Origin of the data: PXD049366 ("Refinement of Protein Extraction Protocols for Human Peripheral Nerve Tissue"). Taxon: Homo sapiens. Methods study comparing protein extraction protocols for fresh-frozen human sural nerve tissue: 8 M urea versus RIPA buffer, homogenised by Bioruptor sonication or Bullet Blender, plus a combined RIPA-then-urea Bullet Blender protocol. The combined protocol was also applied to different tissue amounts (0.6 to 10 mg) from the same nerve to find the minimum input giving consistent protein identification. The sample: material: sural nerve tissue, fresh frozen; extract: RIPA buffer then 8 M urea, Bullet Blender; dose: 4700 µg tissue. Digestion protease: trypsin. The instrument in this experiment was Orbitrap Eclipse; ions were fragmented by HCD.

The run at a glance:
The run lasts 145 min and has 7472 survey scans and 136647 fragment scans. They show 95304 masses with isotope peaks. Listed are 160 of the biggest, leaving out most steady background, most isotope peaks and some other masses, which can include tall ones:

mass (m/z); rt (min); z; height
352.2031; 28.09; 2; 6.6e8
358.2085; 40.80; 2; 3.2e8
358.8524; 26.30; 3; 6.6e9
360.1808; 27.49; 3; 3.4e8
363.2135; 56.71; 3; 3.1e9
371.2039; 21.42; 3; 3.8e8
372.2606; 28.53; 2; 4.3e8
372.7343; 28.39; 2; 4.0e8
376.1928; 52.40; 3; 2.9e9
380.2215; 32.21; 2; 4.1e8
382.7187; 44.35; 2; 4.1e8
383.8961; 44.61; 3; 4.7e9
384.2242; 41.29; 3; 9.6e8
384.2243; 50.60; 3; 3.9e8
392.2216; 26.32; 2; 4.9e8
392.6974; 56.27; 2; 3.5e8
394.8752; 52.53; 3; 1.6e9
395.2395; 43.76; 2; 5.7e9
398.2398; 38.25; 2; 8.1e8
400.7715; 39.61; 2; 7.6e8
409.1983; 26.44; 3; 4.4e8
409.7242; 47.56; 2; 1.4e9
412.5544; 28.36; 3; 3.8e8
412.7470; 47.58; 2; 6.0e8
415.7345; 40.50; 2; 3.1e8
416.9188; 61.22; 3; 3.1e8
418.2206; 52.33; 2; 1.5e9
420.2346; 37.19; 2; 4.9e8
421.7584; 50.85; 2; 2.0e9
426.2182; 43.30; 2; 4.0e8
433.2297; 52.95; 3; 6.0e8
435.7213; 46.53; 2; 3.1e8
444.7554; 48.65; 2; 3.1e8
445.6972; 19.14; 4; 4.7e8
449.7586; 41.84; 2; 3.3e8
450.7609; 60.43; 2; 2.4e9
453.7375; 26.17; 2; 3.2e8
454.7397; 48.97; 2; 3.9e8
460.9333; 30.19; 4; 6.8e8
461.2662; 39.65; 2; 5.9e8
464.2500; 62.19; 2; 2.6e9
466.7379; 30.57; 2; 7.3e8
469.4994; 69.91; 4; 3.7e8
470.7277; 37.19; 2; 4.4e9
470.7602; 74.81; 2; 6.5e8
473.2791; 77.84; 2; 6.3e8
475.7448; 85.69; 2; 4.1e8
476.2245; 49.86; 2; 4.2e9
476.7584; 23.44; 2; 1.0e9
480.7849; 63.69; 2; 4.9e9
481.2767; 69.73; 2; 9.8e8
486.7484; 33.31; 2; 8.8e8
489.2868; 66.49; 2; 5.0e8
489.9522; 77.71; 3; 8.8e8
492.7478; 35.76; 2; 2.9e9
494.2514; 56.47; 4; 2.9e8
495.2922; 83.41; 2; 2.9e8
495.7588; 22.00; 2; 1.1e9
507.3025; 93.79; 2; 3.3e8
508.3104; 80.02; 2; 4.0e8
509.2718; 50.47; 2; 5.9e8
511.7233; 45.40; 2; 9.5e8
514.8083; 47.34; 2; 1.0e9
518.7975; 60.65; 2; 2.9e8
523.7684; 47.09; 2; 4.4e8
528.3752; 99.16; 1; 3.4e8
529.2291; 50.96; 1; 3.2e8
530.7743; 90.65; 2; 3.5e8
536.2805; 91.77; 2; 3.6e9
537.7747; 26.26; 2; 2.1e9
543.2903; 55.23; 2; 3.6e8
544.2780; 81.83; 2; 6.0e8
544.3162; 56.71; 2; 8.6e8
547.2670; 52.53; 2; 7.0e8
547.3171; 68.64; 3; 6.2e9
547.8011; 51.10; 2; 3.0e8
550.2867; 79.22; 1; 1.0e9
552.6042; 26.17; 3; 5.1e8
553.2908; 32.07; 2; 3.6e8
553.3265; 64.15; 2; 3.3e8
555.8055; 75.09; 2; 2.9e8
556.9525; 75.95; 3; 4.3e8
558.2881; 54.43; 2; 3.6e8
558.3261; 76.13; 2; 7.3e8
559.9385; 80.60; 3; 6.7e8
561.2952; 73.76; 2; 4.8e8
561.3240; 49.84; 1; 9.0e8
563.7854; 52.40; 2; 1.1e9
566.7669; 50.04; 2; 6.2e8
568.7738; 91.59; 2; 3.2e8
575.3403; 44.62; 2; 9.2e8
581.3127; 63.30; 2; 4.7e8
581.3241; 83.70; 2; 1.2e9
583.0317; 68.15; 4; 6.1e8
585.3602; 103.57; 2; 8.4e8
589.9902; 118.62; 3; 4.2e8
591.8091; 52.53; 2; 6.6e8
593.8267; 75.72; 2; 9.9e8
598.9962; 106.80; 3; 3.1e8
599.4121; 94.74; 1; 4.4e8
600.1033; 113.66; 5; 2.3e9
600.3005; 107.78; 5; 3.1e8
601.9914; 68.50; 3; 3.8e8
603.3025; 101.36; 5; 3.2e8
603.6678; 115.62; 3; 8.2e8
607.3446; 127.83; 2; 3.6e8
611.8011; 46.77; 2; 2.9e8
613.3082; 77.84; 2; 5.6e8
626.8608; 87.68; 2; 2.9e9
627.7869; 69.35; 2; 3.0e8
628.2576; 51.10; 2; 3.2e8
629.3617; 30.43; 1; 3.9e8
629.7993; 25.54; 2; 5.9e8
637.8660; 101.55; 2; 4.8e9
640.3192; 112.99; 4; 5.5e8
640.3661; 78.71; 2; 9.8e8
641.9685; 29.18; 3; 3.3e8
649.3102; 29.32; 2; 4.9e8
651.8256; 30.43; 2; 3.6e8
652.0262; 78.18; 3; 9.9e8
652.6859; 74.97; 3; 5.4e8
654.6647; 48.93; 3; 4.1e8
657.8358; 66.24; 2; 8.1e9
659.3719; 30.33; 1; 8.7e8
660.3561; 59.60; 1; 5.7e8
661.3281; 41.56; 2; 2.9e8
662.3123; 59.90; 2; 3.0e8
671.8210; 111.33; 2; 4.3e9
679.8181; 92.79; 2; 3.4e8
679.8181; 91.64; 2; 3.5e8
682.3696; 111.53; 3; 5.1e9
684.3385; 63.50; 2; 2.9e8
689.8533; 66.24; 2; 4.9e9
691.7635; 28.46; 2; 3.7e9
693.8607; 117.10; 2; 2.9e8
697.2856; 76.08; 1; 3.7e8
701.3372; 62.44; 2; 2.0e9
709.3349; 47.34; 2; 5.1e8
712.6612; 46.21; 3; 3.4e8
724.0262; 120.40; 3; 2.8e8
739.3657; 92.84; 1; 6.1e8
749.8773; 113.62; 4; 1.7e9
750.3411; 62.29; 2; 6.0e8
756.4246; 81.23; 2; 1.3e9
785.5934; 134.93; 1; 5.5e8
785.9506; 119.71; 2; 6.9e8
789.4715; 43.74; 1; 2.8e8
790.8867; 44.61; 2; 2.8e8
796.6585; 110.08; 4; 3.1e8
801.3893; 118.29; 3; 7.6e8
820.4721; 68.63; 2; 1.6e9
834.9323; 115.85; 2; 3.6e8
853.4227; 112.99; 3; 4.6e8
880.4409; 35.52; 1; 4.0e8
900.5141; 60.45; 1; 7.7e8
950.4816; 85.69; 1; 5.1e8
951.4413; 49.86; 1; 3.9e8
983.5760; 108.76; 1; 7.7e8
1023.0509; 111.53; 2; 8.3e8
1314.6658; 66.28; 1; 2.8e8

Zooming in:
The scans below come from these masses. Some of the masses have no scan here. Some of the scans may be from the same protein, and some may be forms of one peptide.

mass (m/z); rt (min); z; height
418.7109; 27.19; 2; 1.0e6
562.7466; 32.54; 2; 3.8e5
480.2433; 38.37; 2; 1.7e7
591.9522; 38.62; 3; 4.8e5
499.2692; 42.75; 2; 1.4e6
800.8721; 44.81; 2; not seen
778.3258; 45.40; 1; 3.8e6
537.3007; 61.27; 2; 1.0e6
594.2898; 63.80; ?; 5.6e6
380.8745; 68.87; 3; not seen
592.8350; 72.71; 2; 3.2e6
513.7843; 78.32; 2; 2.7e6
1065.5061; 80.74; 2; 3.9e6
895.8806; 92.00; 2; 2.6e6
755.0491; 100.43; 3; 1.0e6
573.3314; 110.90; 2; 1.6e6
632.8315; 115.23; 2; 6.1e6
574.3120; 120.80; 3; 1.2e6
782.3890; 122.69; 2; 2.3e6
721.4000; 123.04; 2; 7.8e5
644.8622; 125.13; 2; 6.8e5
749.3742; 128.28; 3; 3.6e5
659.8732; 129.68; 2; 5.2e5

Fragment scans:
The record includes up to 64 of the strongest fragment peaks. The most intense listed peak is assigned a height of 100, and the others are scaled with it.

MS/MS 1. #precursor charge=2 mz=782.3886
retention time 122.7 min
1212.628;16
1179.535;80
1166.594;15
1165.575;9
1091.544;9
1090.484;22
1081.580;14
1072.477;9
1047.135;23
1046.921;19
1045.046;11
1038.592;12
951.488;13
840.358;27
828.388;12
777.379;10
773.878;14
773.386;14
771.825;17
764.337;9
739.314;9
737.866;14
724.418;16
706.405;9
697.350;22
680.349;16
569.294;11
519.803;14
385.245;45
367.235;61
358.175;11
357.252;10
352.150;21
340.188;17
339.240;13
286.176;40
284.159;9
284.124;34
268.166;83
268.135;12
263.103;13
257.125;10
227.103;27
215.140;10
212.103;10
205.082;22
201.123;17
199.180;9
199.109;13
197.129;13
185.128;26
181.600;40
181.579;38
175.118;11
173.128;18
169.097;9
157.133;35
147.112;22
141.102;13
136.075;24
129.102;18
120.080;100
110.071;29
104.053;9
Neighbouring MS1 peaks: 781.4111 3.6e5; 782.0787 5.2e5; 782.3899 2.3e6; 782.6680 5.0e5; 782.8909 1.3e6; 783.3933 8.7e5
Ion assignments: immonium F at 120.080; b(3)-H2O at 268.166; y(10) at 1179.535; b(4)-H2O at 367.235; b(4) at 385.245; b(3) at 286.176; a(2) at 157.133; PE internal at 227.103; y(7) at 840.358; b(2) at 185.128; y(2) at 205.082; PELTQQ internal at 697.350; y(3) at 352.150; TV-CO internal at 173.128; PEL internal at 340.188; TV internal at 201.123; b(7) at 724.418; b(11) at 1212.628; b(10) at 1081.580; precursor-H2O++ at 773.386; precursor-NH3++ at 773.878; VP internal at 197.129; FD internal at 263.103; PE-CO internal at 199.109; PELTQ internal at 569.294; a(4) at 357.252; LT internal at 215.140; QQ internal at 257.125; y(6) at 739.314; immonium M at 104.053; b(7)-H2O at 706.405
Candidate: ALTVPELTQQMFDA
ID confidence: near certain, 99%
Other contenders: none found

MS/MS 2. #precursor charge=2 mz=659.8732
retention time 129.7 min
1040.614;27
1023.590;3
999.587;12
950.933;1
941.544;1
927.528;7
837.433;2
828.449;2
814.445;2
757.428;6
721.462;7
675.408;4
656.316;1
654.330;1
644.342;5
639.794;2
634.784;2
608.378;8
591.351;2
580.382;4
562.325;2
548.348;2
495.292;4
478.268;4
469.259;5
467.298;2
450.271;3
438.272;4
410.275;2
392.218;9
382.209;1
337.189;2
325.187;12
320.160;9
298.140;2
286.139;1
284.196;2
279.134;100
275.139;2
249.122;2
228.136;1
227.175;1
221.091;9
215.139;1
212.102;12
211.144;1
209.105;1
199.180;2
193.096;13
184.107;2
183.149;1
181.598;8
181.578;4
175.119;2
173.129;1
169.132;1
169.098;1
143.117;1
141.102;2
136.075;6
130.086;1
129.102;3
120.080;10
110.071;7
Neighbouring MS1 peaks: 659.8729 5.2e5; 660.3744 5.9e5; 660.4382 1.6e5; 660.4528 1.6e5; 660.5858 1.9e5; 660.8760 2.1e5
Ion assignments: y(2) at 279.134; b(10) at 1040.614; a(2) at 193.096; y(9) at 999.587; PNL internal at 325.187; PN internal at 212.102; y(3) at 392.218; b(2) at 221.091; b(3) at 320.160; PNLLGI internal at 608.378; b(9) at 927.528; b(7) at 757.428; immonium Y at 136.075; b(6) at 644.342; PNLLG internal at 495.292; y(6) at 675.408; PNLL internal at 438.272; b(10)-NH3 at 1023.590; LLG internal at 284.196; y(5) at 562.325; b(8) at 814.445; LL-CO internal at 199.180; PN-CO internal at 184.107; LL internal at 227.175; NL internal at 228.136; IP-CO internal at 183.149; IP internal at 211.144
Candidate: GYVPNLLGIIPY
ID confidence: near certain, 99%
Other contenders: none found

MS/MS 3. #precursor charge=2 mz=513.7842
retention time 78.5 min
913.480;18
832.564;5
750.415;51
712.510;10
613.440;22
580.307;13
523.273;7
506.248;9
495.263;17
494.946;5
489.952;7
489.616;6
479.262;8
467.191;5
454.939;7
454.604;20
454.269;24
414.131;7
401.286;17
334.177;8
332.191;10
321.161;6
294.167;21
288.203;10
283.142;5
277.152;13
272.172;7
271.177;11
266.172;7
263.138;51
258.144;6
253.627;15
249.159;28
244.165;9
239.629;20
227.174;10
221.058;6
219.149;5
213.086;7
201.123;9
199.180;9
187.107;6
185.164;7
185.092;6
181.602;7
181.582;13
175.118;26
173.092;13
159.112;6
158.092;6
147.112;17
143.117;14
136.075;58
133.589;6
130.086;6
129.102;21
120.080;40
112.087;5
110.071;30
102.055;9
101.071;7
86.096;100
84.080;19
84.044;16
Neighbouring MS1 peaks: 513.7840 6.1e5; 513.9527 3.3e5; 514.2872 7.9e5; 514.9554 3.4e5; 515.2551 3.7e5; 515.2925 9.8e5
Ion assignments: immonium L/I at 86.096; immonium Y at 136.075; y(7) at 750.415; immonium F at 120.080; a(2) at 249.159; y(1)-H2O at 129.102; immonium K-NH3 at 84.080; y(8) at 913.480; y(1) at 147.112; immonium Q-NH3 at 84.044; b(2) at 277.152; y(5) at 580.307; y(3) at 332.191; b(3) at 334.177; y(4) at 479.262; immonium Q at 101.071; y(2)-NH3 at 258.144; y(1)-NH3 at 130.086
Candidate: IYGLTFGQK
ID confidence: near certain, 99%
Other contenders: none found

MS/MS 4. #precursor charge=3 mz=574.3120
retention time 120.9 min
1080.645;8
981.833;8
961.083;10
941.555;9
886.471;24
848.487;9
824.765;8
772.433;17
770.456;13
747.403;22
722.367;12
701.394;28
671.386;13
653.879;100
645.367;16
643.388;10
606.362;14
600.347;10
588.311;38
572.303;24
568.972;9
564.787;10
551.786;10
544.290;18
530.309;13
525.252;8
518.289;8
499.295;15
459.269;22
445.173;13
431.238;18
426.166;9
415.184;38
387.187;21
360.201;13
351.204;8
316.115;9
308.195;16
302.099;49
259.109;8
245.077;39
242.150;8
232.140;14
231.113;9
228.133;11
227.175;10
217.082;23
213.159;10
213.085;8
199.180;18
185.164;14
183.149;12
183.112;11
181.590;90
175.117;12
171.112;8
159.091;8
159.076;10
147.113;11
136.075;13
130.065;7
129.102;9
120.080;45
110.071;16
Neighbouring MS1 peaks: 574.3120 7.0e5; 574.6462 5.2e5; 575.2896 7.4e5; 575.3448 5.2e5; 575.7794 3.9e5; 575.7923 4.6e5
Ion assignments: y(12)++ at 653.879; b(3) at 302.099; b(2) at 245.077; y(5) at 588.311; b(4) at 415.184; y(6) at 701.394; y(8) at 886.471; a(2) at 217.082; y(4) at 459.269; a(4) at 387.187; IL-CO internal at 199.180; y(7) at 772.433; y(12)-NH3++ at 645.367; y(2) at 232.140; PPILNA internal at 606.362; y(3) at 360.201; y(1) at 175.117; b(7) at 722.367; LN internal at 228.133; IL internal at 227.175; GL internal at 171.112; y(6)++ at 351.204
Candidate: DEGLPPILNALEVQGR
ID confidence: near certain, 99%
Other contenders: none found

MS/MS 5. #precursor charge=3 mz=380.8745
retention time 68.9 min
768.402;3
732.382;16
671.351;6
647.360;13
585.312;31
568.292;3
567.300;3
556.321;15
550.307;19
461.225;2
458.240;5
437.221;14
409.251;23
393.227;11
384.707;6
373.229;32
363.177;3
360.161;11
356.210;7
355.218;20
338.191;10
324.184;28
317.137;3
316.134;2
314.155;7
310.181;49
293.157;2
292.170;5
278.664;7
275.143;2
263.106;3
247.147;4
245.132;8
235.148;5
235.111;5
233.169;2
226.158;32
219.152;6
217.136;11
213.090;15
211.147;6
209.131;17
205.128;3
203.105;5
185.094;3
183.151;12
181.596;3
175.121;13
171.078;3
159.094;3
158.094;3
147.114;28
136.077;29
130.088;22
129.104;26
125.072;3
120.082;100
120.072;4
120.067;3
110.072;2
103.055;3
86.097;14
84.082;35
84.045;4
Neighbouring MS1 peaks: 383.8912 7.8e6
Ion assignments: immonium F at 120.082; y(2) at 310.181; immonium K-NH3 at 84.082; b(3) at 373.229; b(2) at 226.158; b(5) at 585.312; immonium Y at 136.077; y(1) at 147.114; y(1)-H2O at 129.104; y(3) at 409.251; y(1)-NH3 at 130.088; b(3)-H2O at 355.218; b(2)-NH3 at 209.131; b(6) at 732.382; y(4) at 556.321; PD internal at 213.090; FPD internal at 360.161; PF-CO internal at 217.136; PF internal at 245.132; y(4)++ at 278.664; y(5) at 671.351; FV-CO internal at 219.152; y(6)++ at 384.707; y(7)++ at 458.240; y(2)-H2O at 292.170; DF-CO internal at 235.111; FV internal at 247.147; y(3)++ at 205.128; y(6) at 768.402; DF internal at 263.106; PD-CO internal at 185.094; b(5)-H2O at 567.300; b(5)-NH3 at 568.292; b(5)++ at 293.157
Candidate: KPFPDFVYK
ID confidence: near certain, 99%
Other contenders: none found

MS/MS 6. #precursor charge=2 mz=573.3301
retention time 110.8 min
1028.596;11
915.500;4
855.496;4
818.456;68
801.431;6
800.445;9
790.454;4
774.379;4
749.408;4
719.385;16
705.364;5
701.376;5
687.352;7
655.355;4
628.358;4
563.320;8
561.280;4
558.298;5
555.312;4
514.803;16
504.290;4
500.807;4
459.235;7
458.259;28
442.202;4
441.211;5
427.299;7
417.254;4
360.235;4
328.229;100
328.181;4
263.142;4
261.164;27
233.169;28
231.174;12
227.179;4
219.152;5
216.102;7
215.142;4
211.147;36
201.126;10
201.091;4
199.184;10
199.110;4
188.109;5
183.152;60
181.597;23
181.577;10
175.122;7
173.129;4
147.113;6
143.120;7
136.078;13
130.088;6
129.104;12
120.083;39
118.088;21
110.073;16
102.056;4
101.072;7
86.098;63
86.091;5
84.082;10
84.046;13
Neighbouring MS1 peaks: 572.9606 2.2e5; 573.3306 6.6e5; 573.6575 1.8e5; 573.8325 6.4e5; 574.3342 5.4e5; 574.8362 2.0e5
Ion assignments: y(3) at 328.229; b(8) at 818.456; immonium L/I at 86.098; PI-CO internal at 183.152; immonium F at 120.083; PI internal at 211.147; a(2) at 233.169; b(2) at 261.164; y(1) at 118.088; b(7) at 719.385; immonium Q-NH3 at 84.046; y(2) at 231.174; b(10) at 1028.596; b(8)-H2O at 800.445; y(4) at 427.299; immonium Q at 101.072; SQ internal at 216.102; b(8)-NH3 at 801.431; b(7)-H2O at 701.376; b(3) at 360.235; b(5) at 504.290; b(4) at 417.254; a(8) at 790.454
Candidate: IFVGSSQVPIV
ID confidence: near certain, 99%
Other contenders: none found

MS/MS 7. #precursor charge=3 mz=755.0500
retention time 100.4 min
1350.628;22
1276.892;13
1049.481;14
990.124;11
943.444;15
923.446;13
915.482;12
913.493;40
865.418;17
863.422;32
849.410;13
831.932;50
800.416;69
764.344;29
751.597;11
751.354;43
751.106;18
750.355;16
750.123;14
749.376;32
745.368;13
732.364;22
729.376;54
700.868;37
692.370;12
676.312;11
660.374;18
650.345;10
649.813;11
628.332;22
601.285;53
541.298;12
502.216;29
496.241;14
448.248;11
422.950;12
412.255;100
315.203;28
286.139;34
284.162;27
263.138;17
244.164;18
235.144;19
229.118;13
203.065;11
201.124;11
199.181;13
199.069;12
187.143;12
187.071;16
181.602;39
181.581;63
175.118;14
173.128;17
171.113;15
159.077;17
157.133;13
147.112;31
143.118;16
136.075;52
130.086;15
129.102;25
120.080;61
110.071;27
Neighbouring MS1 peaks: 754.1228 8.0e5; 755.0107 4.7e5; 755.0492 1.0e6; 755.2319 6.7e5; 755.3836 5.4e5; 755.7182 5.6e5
Ion assignments: y(4) at 412.255; y(8) at 800.416; y(7) at 729.376; b(6) at 601.285; immonium Y at 136.075; y(16)++ at 831.932; y(9) at 913.493; y(14)++ at 700.868; DAV internal at 286.139; precursor-NH3+++ at 749.376; b(8) at 863.422; y(1) at 147.112; b(7) at 764.344; b(5) at 502.216; y(3) at 315.203; y(1)-H2O at 129.102; b(13) at 1350.628; y(6) at 628.332; VY-CO internal at 235.144; DA-CO internal at 159.077; VY internal at 263.138; AV-CO internal at 143.118; DA internal at 187.071; y(1)-NH3 at 130.086; AV internal at 171.113; DI internal at 229.118; y(5) at 541.298; y(2)-NH3 at 201.124; b(2) at 203.065; y(9)-H2O++ at 448.248; y(13)++ at 650.345
Candidate: SDIDAVYVTTN[+0.9840]GIIATSEPPAK
ID confidence: very likely, 95%
Other contenders: none found

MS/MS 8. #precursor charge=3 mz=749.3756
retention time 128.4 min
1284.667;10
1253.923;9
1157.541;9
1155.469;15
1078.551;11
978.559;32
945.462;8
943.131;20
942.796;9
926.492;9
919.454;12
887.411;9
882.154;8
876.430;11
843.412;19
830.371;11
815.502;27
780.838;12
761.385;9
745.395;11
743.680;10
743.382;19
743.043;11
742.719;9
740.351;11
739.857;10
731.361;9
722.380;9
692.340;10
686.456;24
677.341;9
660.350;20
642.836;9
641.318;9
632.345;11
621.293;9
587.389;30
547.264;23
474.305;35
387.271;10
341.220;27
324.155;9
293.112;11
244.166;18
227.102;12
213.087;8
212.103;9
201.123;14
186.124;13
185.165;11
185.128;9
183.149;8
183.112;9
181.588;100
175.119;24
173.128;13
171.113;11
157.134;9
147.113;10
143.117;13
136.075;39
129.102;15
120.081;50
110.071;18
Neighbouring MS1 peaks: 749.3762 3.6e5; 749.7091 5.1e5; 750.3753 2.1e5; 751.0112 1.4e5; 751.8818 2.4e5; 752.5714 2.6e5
Ion assignments: immonium F at 120.081; immonium Y at 136.075; y(4) at 474.305; y(8) at 978.559; y(5) at 587.389; y(7) at 815.502; y(1) at 175.119; y(6) at 686.456; b(4) at 547.264; b(5) at 660.350; precursor-H2O+++ at 743.382; b(9) at 1155.469; b(12)++ at 780.838; b(13)++ at 830.371; b(7) at 876.430; y(3) at 387.271; y(11)-NH3++ at 677.341; b(6) at 761.385
Candidate: DRFQLTDC[+47.9847]QIYEVLSVIR
ID confidence: very likely, 85%
Other contenders: none found

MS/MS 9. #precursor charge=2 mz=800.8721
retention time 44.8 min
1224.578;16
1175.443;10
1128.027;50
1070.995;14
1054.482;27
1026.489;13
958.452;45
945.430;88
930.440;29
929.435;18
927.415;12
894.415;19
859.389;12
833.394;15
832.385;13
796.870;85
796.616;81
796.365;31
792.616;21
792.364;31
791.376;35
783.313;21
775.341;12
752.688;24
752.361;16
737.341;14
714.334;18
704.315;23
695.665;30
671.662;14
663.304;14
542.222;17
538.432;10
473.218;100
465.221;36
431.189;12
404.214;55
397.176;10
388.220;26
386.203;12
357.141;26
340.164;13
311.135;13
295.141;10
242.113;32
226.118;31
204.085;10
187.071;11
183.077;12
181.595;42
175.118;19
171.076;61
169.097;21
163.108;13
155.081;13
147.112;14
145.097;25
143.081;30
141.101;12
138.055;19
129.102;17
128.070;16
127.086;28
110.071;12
Ion assignments: no assignments
Candidate: no confident match

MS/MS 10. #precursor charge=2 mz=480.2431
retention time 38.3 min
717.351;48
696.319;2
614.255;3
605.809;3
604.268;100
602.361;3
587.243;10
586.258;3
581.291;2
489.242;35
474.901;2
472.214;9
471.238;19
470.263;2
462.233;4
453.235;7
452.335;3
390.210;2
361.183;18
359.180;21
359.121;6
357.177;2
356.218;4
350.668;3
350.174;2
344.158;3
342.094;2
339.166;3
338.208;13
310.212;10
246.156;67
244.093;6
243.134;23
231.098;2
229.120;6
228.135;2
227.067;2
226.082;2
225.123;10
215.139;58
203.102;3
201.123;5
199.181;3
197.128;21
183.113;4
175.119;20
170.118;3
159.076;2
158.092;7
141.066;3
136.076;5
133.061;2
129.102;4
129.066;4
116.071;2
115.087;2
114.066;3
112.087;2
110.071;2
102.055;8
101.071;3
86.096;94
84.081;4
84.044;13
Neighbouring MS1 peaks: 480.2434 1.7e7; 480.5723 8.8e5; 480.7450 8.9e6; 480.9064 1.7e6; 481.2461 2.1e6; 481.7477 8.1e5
Ion assignments: immonium L/I at 86.096; a(2) at 215.139; y(6) at 717.351; y(4) at 489.242; b(2) at 243.134; y(6)++ at 359.180; y(1) at 175.119; y(3) at 361.183; immonium E-H2O at 84.044; b(2)-H2O at 225.123; y(4)-NH3 at 472.214; a(1) at 102.055; y(1)-NH3 at 158.092; b(4)-H2O at 453.235; VE internal at 229.120; VE-CO internal at 201.123; VEQ-H2O internal at 339.166; immonium Q at 101.071; y(3)-NH3 at 344.158; y(6)-NH3++ at 350.668; b(5)-H2O at 581.291; VEQ internal at 357.177; LVEQ internal at 470.263; immonium R-NH3 at 112.087; y(6)-H2O++ at 350.174
Candidate: ELVEQEGR
ID confidence: long shot, 20%
Other contenders: ELVEEQGR, long shot, 10%
Two adjacent residues could be the other way round.

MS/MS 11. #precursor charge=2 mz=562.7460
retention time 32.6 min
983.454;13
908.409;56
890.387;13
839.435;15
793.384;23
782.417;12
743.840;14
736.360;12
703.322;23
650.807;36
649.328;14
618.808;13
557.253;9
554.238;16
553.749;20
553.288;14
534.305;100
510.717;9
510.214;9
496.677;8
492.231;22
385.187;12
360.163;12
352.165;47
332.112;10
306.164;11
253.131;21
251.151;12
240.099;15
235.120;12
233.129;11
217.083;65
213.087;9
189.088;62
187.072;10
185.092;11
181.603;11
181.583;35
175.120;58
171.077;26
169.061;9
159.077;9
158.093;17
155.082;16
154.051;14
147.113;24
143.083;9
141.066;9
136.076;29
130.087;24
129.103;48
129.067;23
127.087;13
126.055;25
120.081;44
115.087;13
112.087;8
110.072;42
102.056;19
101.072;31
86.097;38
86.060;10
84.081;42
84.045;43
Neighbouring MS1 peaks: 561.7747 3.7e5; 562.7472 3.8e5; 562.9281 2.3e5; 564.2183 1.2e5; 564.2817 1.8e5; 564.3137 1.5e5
Ion assignments: y(4) at 534.305; b(2) at 217.083; a(2) at 189.088; y(1) at 175.120; y(8) at 908.409; immonium E-H2O at 84.045; immonium Y at 136.076; y(7) at 793.384; precursor-H2O++ at 553.749; immonium E at 102.056; y(1)-NH3 at 158.093; precursor-NH3++ at 554.238; y(5) at 649.328; y(8)-H2O at 890.387; y(6) at 736.360; b(3) at 332.112; y(9)-NH3++ at 510.717; immonium R-NH3 at 112.087
Candidate: SEDGSDPYVR
ID confidence: near certain, 99%
Other contenders: none found

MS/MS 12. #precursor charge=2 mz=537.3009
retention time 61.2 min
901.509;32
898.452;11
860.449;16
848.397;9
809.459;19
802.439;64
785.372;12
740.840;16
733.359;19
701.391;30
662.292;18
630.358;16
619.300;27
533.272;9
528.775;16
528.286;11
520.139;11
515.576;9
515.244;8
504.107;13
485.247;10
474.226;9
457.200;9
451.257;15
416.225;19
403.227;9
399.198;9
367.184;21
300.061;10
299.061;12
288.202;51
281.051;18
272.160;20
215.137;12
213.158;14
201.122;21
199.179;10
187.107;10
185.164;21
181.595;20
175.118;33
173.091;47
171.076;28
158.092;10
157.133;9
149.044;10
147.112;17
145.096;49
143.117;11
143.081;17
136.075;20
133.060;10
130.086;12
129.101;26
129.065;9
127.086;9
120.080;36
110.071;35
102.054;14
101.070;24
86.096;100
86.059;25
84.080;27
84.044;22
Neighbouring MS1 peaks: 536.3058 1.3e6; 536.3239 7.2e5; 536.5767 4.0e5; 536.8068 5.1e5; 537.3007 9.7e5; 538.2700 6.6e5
Ion assignments: immonium L/I at 86.096; y(7) at 802.439; y(2) at 288.202; a(2) at 145.096; b(2) at 173.091; y(1) at 175.118; y(8) at 901.509; y(6) at 701.391; b(3) at 272.160; y(5) at 630.358; y(8)++ at 451.257; y(1)-NH3 at 158.092; y(3) at 403.227
Candidate: TAVTANLDIR
ID confidence: near certain, 99%
Other contenders: none found

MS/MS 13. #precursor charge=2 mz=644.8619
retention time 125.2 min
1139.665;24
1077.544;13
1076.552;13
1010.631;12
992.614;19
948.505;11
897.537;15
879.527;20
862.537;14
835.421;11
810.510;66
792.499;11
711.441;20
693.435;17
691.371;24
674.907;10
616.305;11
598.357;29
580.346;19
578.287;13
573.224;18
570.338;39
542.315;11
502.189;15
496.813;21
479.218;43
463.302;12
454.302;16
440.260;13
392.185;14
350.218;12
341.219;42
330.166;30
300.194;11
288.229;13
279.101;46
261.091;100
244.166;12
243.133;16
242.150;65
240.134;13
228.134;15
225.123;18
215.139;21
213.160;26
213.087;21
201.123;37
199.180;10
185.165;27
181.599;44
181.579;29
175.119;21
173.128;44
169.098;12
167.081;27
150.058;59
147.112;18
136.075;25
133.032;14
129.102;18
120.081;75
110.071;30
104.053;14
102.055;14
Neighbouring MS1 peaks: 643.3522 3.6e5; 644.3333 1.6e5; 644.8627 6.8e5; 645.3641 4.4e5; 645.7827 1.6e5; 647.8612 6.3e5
Ion assignments: y(2)-H2O at 261.091; b(8) at 810.510; b(2) at 242.150; y(1) at 150.058; y(2) at 279.101; SL-CO internal at 173.128; y(4) at 479.218; b(3) at 341.219; SL internal at 201.123; SLE internal at 330.166; b(6) at 598.357; VL-CO internal at 185.165; VL internal at 213.160; b(11) at 1139.665; y(6) at 691.371; LE-CO internal at 215.139; b(9)-H2O at 879.527; b(7) at 711.441; b(10)-H2O at 992.614; b(6)-H2O at 580.346; b(2)-NH3 at 225.123; b(7)-H2O at 693.435; b(4) at 454.302; LE internal at 243.133; b(9) at 897.537; QV internal at 228.134; y(3) at 392.185; immonium M at 104.053; immonium E at 102.055; y(5) at 578.287; b(10) at 1010.631; SLV internal at 300.194; b(8)-H2O at 792.499; y(9) at 948.505; y(8) at 835.421
Candidate: IQVLGSLVSLEM
ID confidence: near certain, 99%
Other contenders: none found

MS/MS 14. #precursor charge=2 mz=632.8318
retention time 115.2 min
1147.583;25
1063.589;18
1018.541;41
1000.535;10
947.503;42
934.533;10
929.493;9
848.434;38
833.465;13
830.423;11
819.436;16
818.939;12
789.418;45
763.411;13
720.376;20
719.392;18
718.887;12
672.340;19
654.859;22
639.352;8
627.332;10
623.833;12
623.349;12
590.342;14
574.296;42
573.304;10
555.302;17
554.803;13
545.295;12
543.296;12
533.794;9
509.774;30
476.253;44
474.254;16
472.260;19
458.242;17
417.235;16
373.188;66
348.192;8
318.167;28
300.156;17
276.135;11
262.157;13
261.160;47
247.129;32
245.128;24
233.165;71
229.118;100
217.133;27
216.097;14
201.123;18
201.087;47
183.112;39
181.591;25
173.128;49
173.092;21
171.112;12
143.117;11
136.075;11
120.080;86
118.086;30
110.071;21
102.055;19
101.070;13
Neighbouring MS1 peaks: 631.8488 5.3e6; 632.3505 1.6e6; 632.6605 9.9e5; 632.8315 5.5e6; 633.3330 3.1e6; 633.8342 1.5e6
Ion assignments: y(2)-H2O at 229.118; immonium F at 120.080; a(2) at 233.165; QPF internal at 373.188; LS-CO internal at 173.128; AE internal at 201.087; b(2) at 261.160; y(7) at 789.418; b(4) at 476.253; b(8) at 947.503; b(9) at 1018.541; LS-H2O internal at 183.112; b(7) at 848.434; y(2) at 247.129; y(1) at 118.086; y(3) at 318.167; PF-CO internal at 217.133; b(10) at 1147.583; PF internal at 245.128; AE-CO internal at 173.092; b(6) at 720.376; PFQV internal at 472.260; PFQVAE internal at 672.340; immonium E at 102.055; LS internal at 201.123; b(4)-H2O at 458.242; y(3)-H2O at 300.156; b(5)-H2O at 555.302; y(4) at 417.235; SQ internal at 216.097; immonium Q at 101.070; precursor-H2O++ at 623.833; PFQVA internal at 543.296; VA internal at 171.112; y(5) at 545.295; b(7)-H2O at 830.423; FQ internal at 276.135; VA-CO internal at 143.117; b(9)-H2O at 1000.535; b(5) at 573.304; b(8)-H2O at 929.493; b(3) at 348.192
Candidate: FLSQPFQVAEV
ID confidence: near certain, 99%
Other contenders: none found

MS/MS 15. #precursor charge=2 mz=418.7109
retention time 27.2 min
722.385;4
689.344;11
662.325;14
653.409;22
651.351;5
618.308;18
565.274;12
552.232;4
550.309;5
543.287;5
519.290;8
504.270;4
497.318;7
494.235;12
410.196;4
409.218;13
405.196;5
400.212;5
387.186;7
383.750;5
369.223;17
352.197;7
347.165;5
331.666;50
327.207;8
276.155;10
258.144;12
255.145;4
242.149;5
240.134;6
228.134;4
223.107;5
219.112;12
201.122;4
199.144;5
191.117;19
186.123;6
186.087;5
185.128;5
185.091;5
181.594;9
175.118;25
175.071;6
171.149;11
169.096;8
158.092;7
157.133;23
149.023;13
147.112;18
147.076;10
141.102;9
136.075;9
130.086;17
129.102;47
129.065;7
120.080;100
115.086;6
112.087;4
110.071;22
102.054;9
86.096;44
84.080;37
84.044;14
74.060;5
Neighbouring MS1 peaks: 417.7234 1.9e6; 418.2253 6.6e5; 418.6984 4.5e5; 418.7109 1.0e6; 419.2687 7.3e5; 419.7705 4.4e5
Ion assignments: immonium F at 120.080; y(1)-H2O at 129.102; immonium K-NH3 at 84.080; a(2) at 191.117; y(5) at 618.308; y(1) at 147.112; y(1)-NH3 at 130.086; immonium E-H2O at 84.044; b(2) at 219.112; y(2)-H2O at 258.144; y(6) at 689.344; y(2) at 276.155; immonium E at 102.054; y(3)-H2O at 387.186; y(3) at 405.196; y(4) at 504.270; precursor-NH3++ at 410.196
Candidate: FANVEEK
ID confidence: near certain, 99%
Other contenders: none found

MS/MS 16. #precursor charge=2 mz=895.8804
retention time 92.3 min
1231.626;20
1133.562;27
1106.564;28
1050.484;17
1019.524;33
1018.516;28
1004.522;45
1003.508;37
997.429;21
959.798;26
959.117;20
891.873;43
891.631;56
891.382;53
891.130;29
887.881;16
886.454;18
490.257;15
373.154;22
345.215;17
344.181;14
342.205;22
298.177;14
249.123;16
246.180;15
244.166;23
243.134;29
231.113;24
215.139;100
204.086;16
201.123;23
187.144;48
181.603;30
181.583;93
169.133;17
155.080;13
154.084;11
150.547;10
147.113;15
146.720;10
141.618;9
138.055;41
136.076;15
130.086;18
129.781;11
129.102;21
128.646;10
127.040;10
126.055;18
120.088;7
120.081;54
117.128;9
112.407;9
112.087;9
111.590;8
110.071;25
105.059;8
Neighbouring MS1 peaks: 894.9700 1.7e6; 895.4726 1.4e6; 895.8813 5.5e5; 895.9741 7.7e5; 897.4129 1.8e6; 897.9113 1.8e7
Ion assignments: b(2) at 215.139; a(2) at 187.144; y(1)-H2O at 129.102; y(1)-NH3 at 130.086; y(4) at 490.257; y(2) at 246.180; y(1) at 147.113; b(3) at 344.181
Candidate: TLESMM[+15.9949]AC[+57.0215]C[+57.0215]LSDEVK with an M+1 precursor
ID confidence: toss-up, 40%
Other contenders: TLESM[+15.9949]MAC[+57.0215]C[+57.0215]LSDEVK with an M+1 precursor, long shot, 15%
Localization is not certain.

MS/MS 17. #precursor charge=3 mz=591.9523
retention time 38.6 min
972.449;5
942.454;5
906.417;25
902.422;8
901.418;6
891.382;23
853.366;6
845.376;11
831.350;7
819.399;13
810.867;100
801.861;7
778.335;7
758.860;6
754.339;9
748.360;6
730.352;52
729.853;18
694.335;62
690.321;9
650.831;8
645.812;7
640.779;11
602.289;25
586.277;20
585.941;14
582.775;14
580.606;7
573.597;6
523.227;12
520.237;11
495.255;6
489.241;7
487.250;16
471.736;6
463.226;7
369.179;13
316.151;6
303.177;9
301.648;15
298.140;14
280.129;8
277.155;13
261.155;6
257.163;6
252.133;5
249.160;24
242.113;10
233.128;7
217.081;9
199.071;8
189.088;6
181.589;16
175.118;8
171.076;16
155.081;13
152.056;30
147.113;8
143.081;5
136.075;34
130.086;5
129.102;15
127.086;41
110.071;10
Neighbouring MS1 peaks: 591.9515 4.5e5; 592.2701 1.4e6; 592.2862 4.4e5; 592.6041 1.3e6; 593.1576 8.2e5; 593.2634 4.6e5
Ion assignments: y(12)++ at 694.335; immonium Y at 136.075; y(5) at 602.289; precursor-NH3+++ at 586.277; y(13)++ at 729.853; y(4) at 487.250; y(5)++ at 301.648; y(1)-H2O at 129.102; b(3)-H2O at 298.140; precursor-H2O+++ at 585.941; b(4)-H2O at 369.179; GPS internal at 242.113; b(2) at 217.081; y(1) at 147.113; b(2)-H2O at 199.071; y(11)++ at 645.812; y(8)-NH3++ at 463.226; a(2) at 189.088; b(3) at 316.151; y(2)-H2O at 257.163; y(8)++ at 471.736; y(1)-NH3 at 130.086; y(8) at 942.454
Candidate: ESVAPYQGPSRDPDQK
ID confidence: near certain, 99%
Other contenders: none found

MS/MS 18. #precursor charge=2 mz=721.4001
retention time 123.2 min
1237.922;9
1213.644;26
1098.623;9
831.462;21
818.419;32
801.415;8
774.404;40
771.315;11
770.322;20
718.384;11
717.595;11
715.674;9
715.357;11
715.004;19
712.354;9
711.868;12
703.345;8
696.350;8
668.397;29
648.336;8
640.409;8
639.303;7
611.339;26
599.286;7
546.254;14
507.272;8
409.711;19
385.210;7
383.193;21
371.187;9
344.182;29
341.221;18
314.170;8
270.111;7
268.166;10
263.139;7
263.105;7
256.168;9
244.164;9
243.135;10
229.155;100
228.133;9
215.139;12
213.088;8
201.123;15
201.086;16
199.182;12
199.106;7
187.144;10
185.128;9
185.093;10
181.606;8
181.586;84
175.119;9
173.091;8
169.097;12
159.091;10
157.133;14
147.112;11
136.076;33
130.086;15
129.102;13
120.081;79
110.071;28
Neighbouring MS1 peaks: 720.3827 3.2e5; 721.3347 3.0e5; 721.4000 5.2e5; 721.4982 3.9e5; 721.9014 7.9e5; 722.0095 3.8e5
Ion assignments: y(2) at 229.155; y(7) at 774.404; immonium Y at 136.076; y(3) at 344.182; b(7) at 668.397; b(12) at 1213.644; y(6) at 611.339; b(8) at 831.462; PAVD internal at 383.193; a(2) at 157.133; PAV internal at 268.166; b(11) at 1098.623; b(2) at 185.128; b(3) at 256.168; IAE internal at 314.170; b(4) at 385.210
Candidate: AIAELGIYPAVDPL
ID confidence: near certain, 99%
Other contenders: none found

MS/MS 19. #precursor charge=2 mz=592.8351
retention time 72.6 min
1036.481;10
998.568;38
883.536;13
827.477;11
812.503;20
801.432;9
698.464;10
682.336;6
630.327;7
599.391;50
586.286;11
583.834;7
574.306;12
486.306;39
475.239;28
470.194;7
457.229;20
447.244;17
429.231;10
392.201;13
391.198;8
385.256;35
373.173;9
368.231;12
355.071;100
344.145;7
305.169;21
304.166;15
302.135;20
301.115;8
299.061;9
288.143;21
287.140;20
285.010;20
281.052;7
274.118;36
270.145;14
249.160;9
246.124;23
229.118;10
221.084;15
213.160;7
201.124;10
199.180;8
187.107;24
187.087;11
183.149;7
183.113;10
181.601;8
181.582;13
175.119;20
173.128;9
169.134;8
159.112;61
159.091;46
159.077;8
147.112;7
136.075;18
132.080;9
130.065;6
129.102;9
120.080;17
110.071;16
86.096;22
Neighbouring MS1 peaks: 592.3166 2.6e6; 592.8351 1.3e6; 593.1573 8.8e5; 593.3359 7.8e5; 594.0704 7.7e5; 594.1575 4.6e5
Ion assignments: a(2) at 159.112; y(5) at 599.391; y(4) at 486.306; y(9) at 998.568; y(3) at 385.256; b(2) at 187.107; immonium L/I at 86.096; y(1) at 175.119; y(7) at 812.503; b(3) at 302.135; y(8) at 883.536; y(3)-NH3 at 368.231; b(6) at 586.286; y(6) at 698.464; b(4) at 373.173; DAN internal at 301.115; b(5)-NH3 at 470.194; precursor-H2O++ at 583.834; b(7)-NH3 at 682.336
Candidate: SVDANVLTPIR
ID confidence: near certain, 99%
Other contenders: none found

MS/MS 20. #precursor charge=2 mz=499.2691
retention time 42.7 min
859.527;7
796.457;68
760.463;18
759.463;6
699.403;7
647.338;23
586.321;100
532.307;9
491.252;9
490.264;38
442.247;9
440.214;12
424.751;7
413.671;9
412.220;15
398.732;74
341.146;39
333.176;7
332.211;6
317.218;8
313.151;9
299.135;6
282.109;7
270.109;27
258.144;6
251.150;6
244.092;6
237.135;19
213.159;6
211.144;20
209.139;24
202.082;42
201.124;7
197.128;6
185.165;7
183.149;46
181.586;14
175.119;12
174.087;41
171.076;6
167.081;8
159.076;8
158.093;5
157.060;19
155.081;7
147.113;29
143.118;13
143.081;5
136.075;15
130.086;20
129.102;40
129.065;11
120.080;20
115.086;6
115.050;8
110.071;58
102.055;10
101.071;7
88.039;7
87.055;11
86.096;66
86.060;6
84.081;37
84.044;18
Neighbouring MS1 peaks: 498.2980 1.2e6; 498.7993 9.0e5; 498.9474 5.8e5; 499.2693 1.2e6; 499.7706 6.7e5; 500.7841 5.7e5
Ion assignments: y(6) at 586.321; y(8)++ at 398.732; y(8) at 796.457; immonium L/I at 86.096; PL-CO internal at 183.149; b(2) at 202.082; a(2) at 174.087; y(1)-H2O at 129.102; PGDA internal at 341.146; precursor-H2O++ at 490.264; immonium K-NH3 at 84.081; y(1) at 147.113; PGD internal at 270.109; y(1)-NH3 at 130.086; PL internal at 211.144; b(4) at 412.220; PGDAV internal at 440.214; a(1) at 87.055; y(9)++ at 442.247; y(3) at 317.218; b(3)-NH3 at 282.109; PG internal at 155.081; y(7) at 699.403; immonium D at 88.039; b(3) at 299.135; GDA internal at 244.092
Candidate: NSPLPGDAVK
ID confidence: near certain, 99%
Other contenders: none found

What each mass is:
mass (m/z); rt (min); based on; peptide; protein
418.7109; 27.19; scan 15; FANVEEK; CHL1
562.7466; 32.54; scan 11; SEDGSDPYVR; ESYT2 (or a close relative)
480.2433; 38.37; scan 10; ELVEQEGR (only a guess); -
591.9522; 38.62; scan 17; ESVAPYQGPSRDPDQK; NID1
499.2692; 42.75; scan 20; NSPLPGDAVK; FLNB
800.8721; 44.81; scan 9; not assigned; -
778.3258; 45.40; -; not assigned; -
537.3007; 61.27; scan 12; TAVTANLDIR; CHL1
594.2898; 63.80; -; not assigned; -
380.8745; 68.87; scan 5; KPFPDFVYK; DPYSL2
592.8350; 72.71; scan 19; SVDANVLTPIR; PODN
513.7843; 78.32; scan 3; IYGLTFGQK; PODN
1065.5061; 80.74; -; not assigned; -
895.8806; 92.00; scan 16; TLESMM[+15.9949]AC[+57.0215]C[+57.0215]LSDEVK with an M+1 precursor (only a guess); GNA11, if the peptide is right
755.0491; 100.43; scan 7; SDIDAVYVTTN[+0.9840]GIIATSEPPAK; NID1
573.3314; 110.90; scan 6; IFVGSSQVPIV; NID1
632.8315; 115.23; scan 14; FLSQPFQVAEV; ATP5F1B
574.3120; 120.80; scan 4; DEGLPPILNALEVQGR; ATP5F1B
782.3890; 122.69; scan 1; ALTVPELTQQMFDA; TUBB4B (or a close relative)
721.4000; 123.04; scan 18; AIAELGIYPAVDPL; ATP5F1B
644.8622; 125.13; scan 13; IQVLGSLVSLEM; ALDH7A1
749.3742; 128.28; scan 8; DRFQLTDC[+47.9847]QIYEVLSVIR; DPYSL2
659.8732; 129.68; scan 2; GYVPNLLGIIPY; SLC25A24

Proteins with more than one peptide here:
- Scans 3 and 19: 2 peptides of Podocan (PODN, Q7Z5L7). These scans cover residues 182-190 and 323-333 of its 613 residues.
- Scans 4, 14 and 18: 3 peptides of ATP synthase F(1) complex subunit beta, mitochondrial (ATP5F1B, P06576). These scans cover residues 76-91, 388-401 and 463-473 of its 529 residues.
- Scans 5 and 8: 2 peptides of Dihydropyrimidinase-related protein 2 (DPYSL2, Q16555). These scans cover residues 172-189 and 472-480 of its 572 residues.
- Scans 6, 7 and 17: 3 peptides of Nidogen-1 (NID1, P14543). These scans cover residues 69-90, 158-173 and 442-452 of its 1247 residues.
- Scans 12 and 15: 2 peptides of Neural cell adhesion molecule L1-like protein (CHL1, O00533). These scans cover residues 190-196 and 503-512 of its 1208 residues.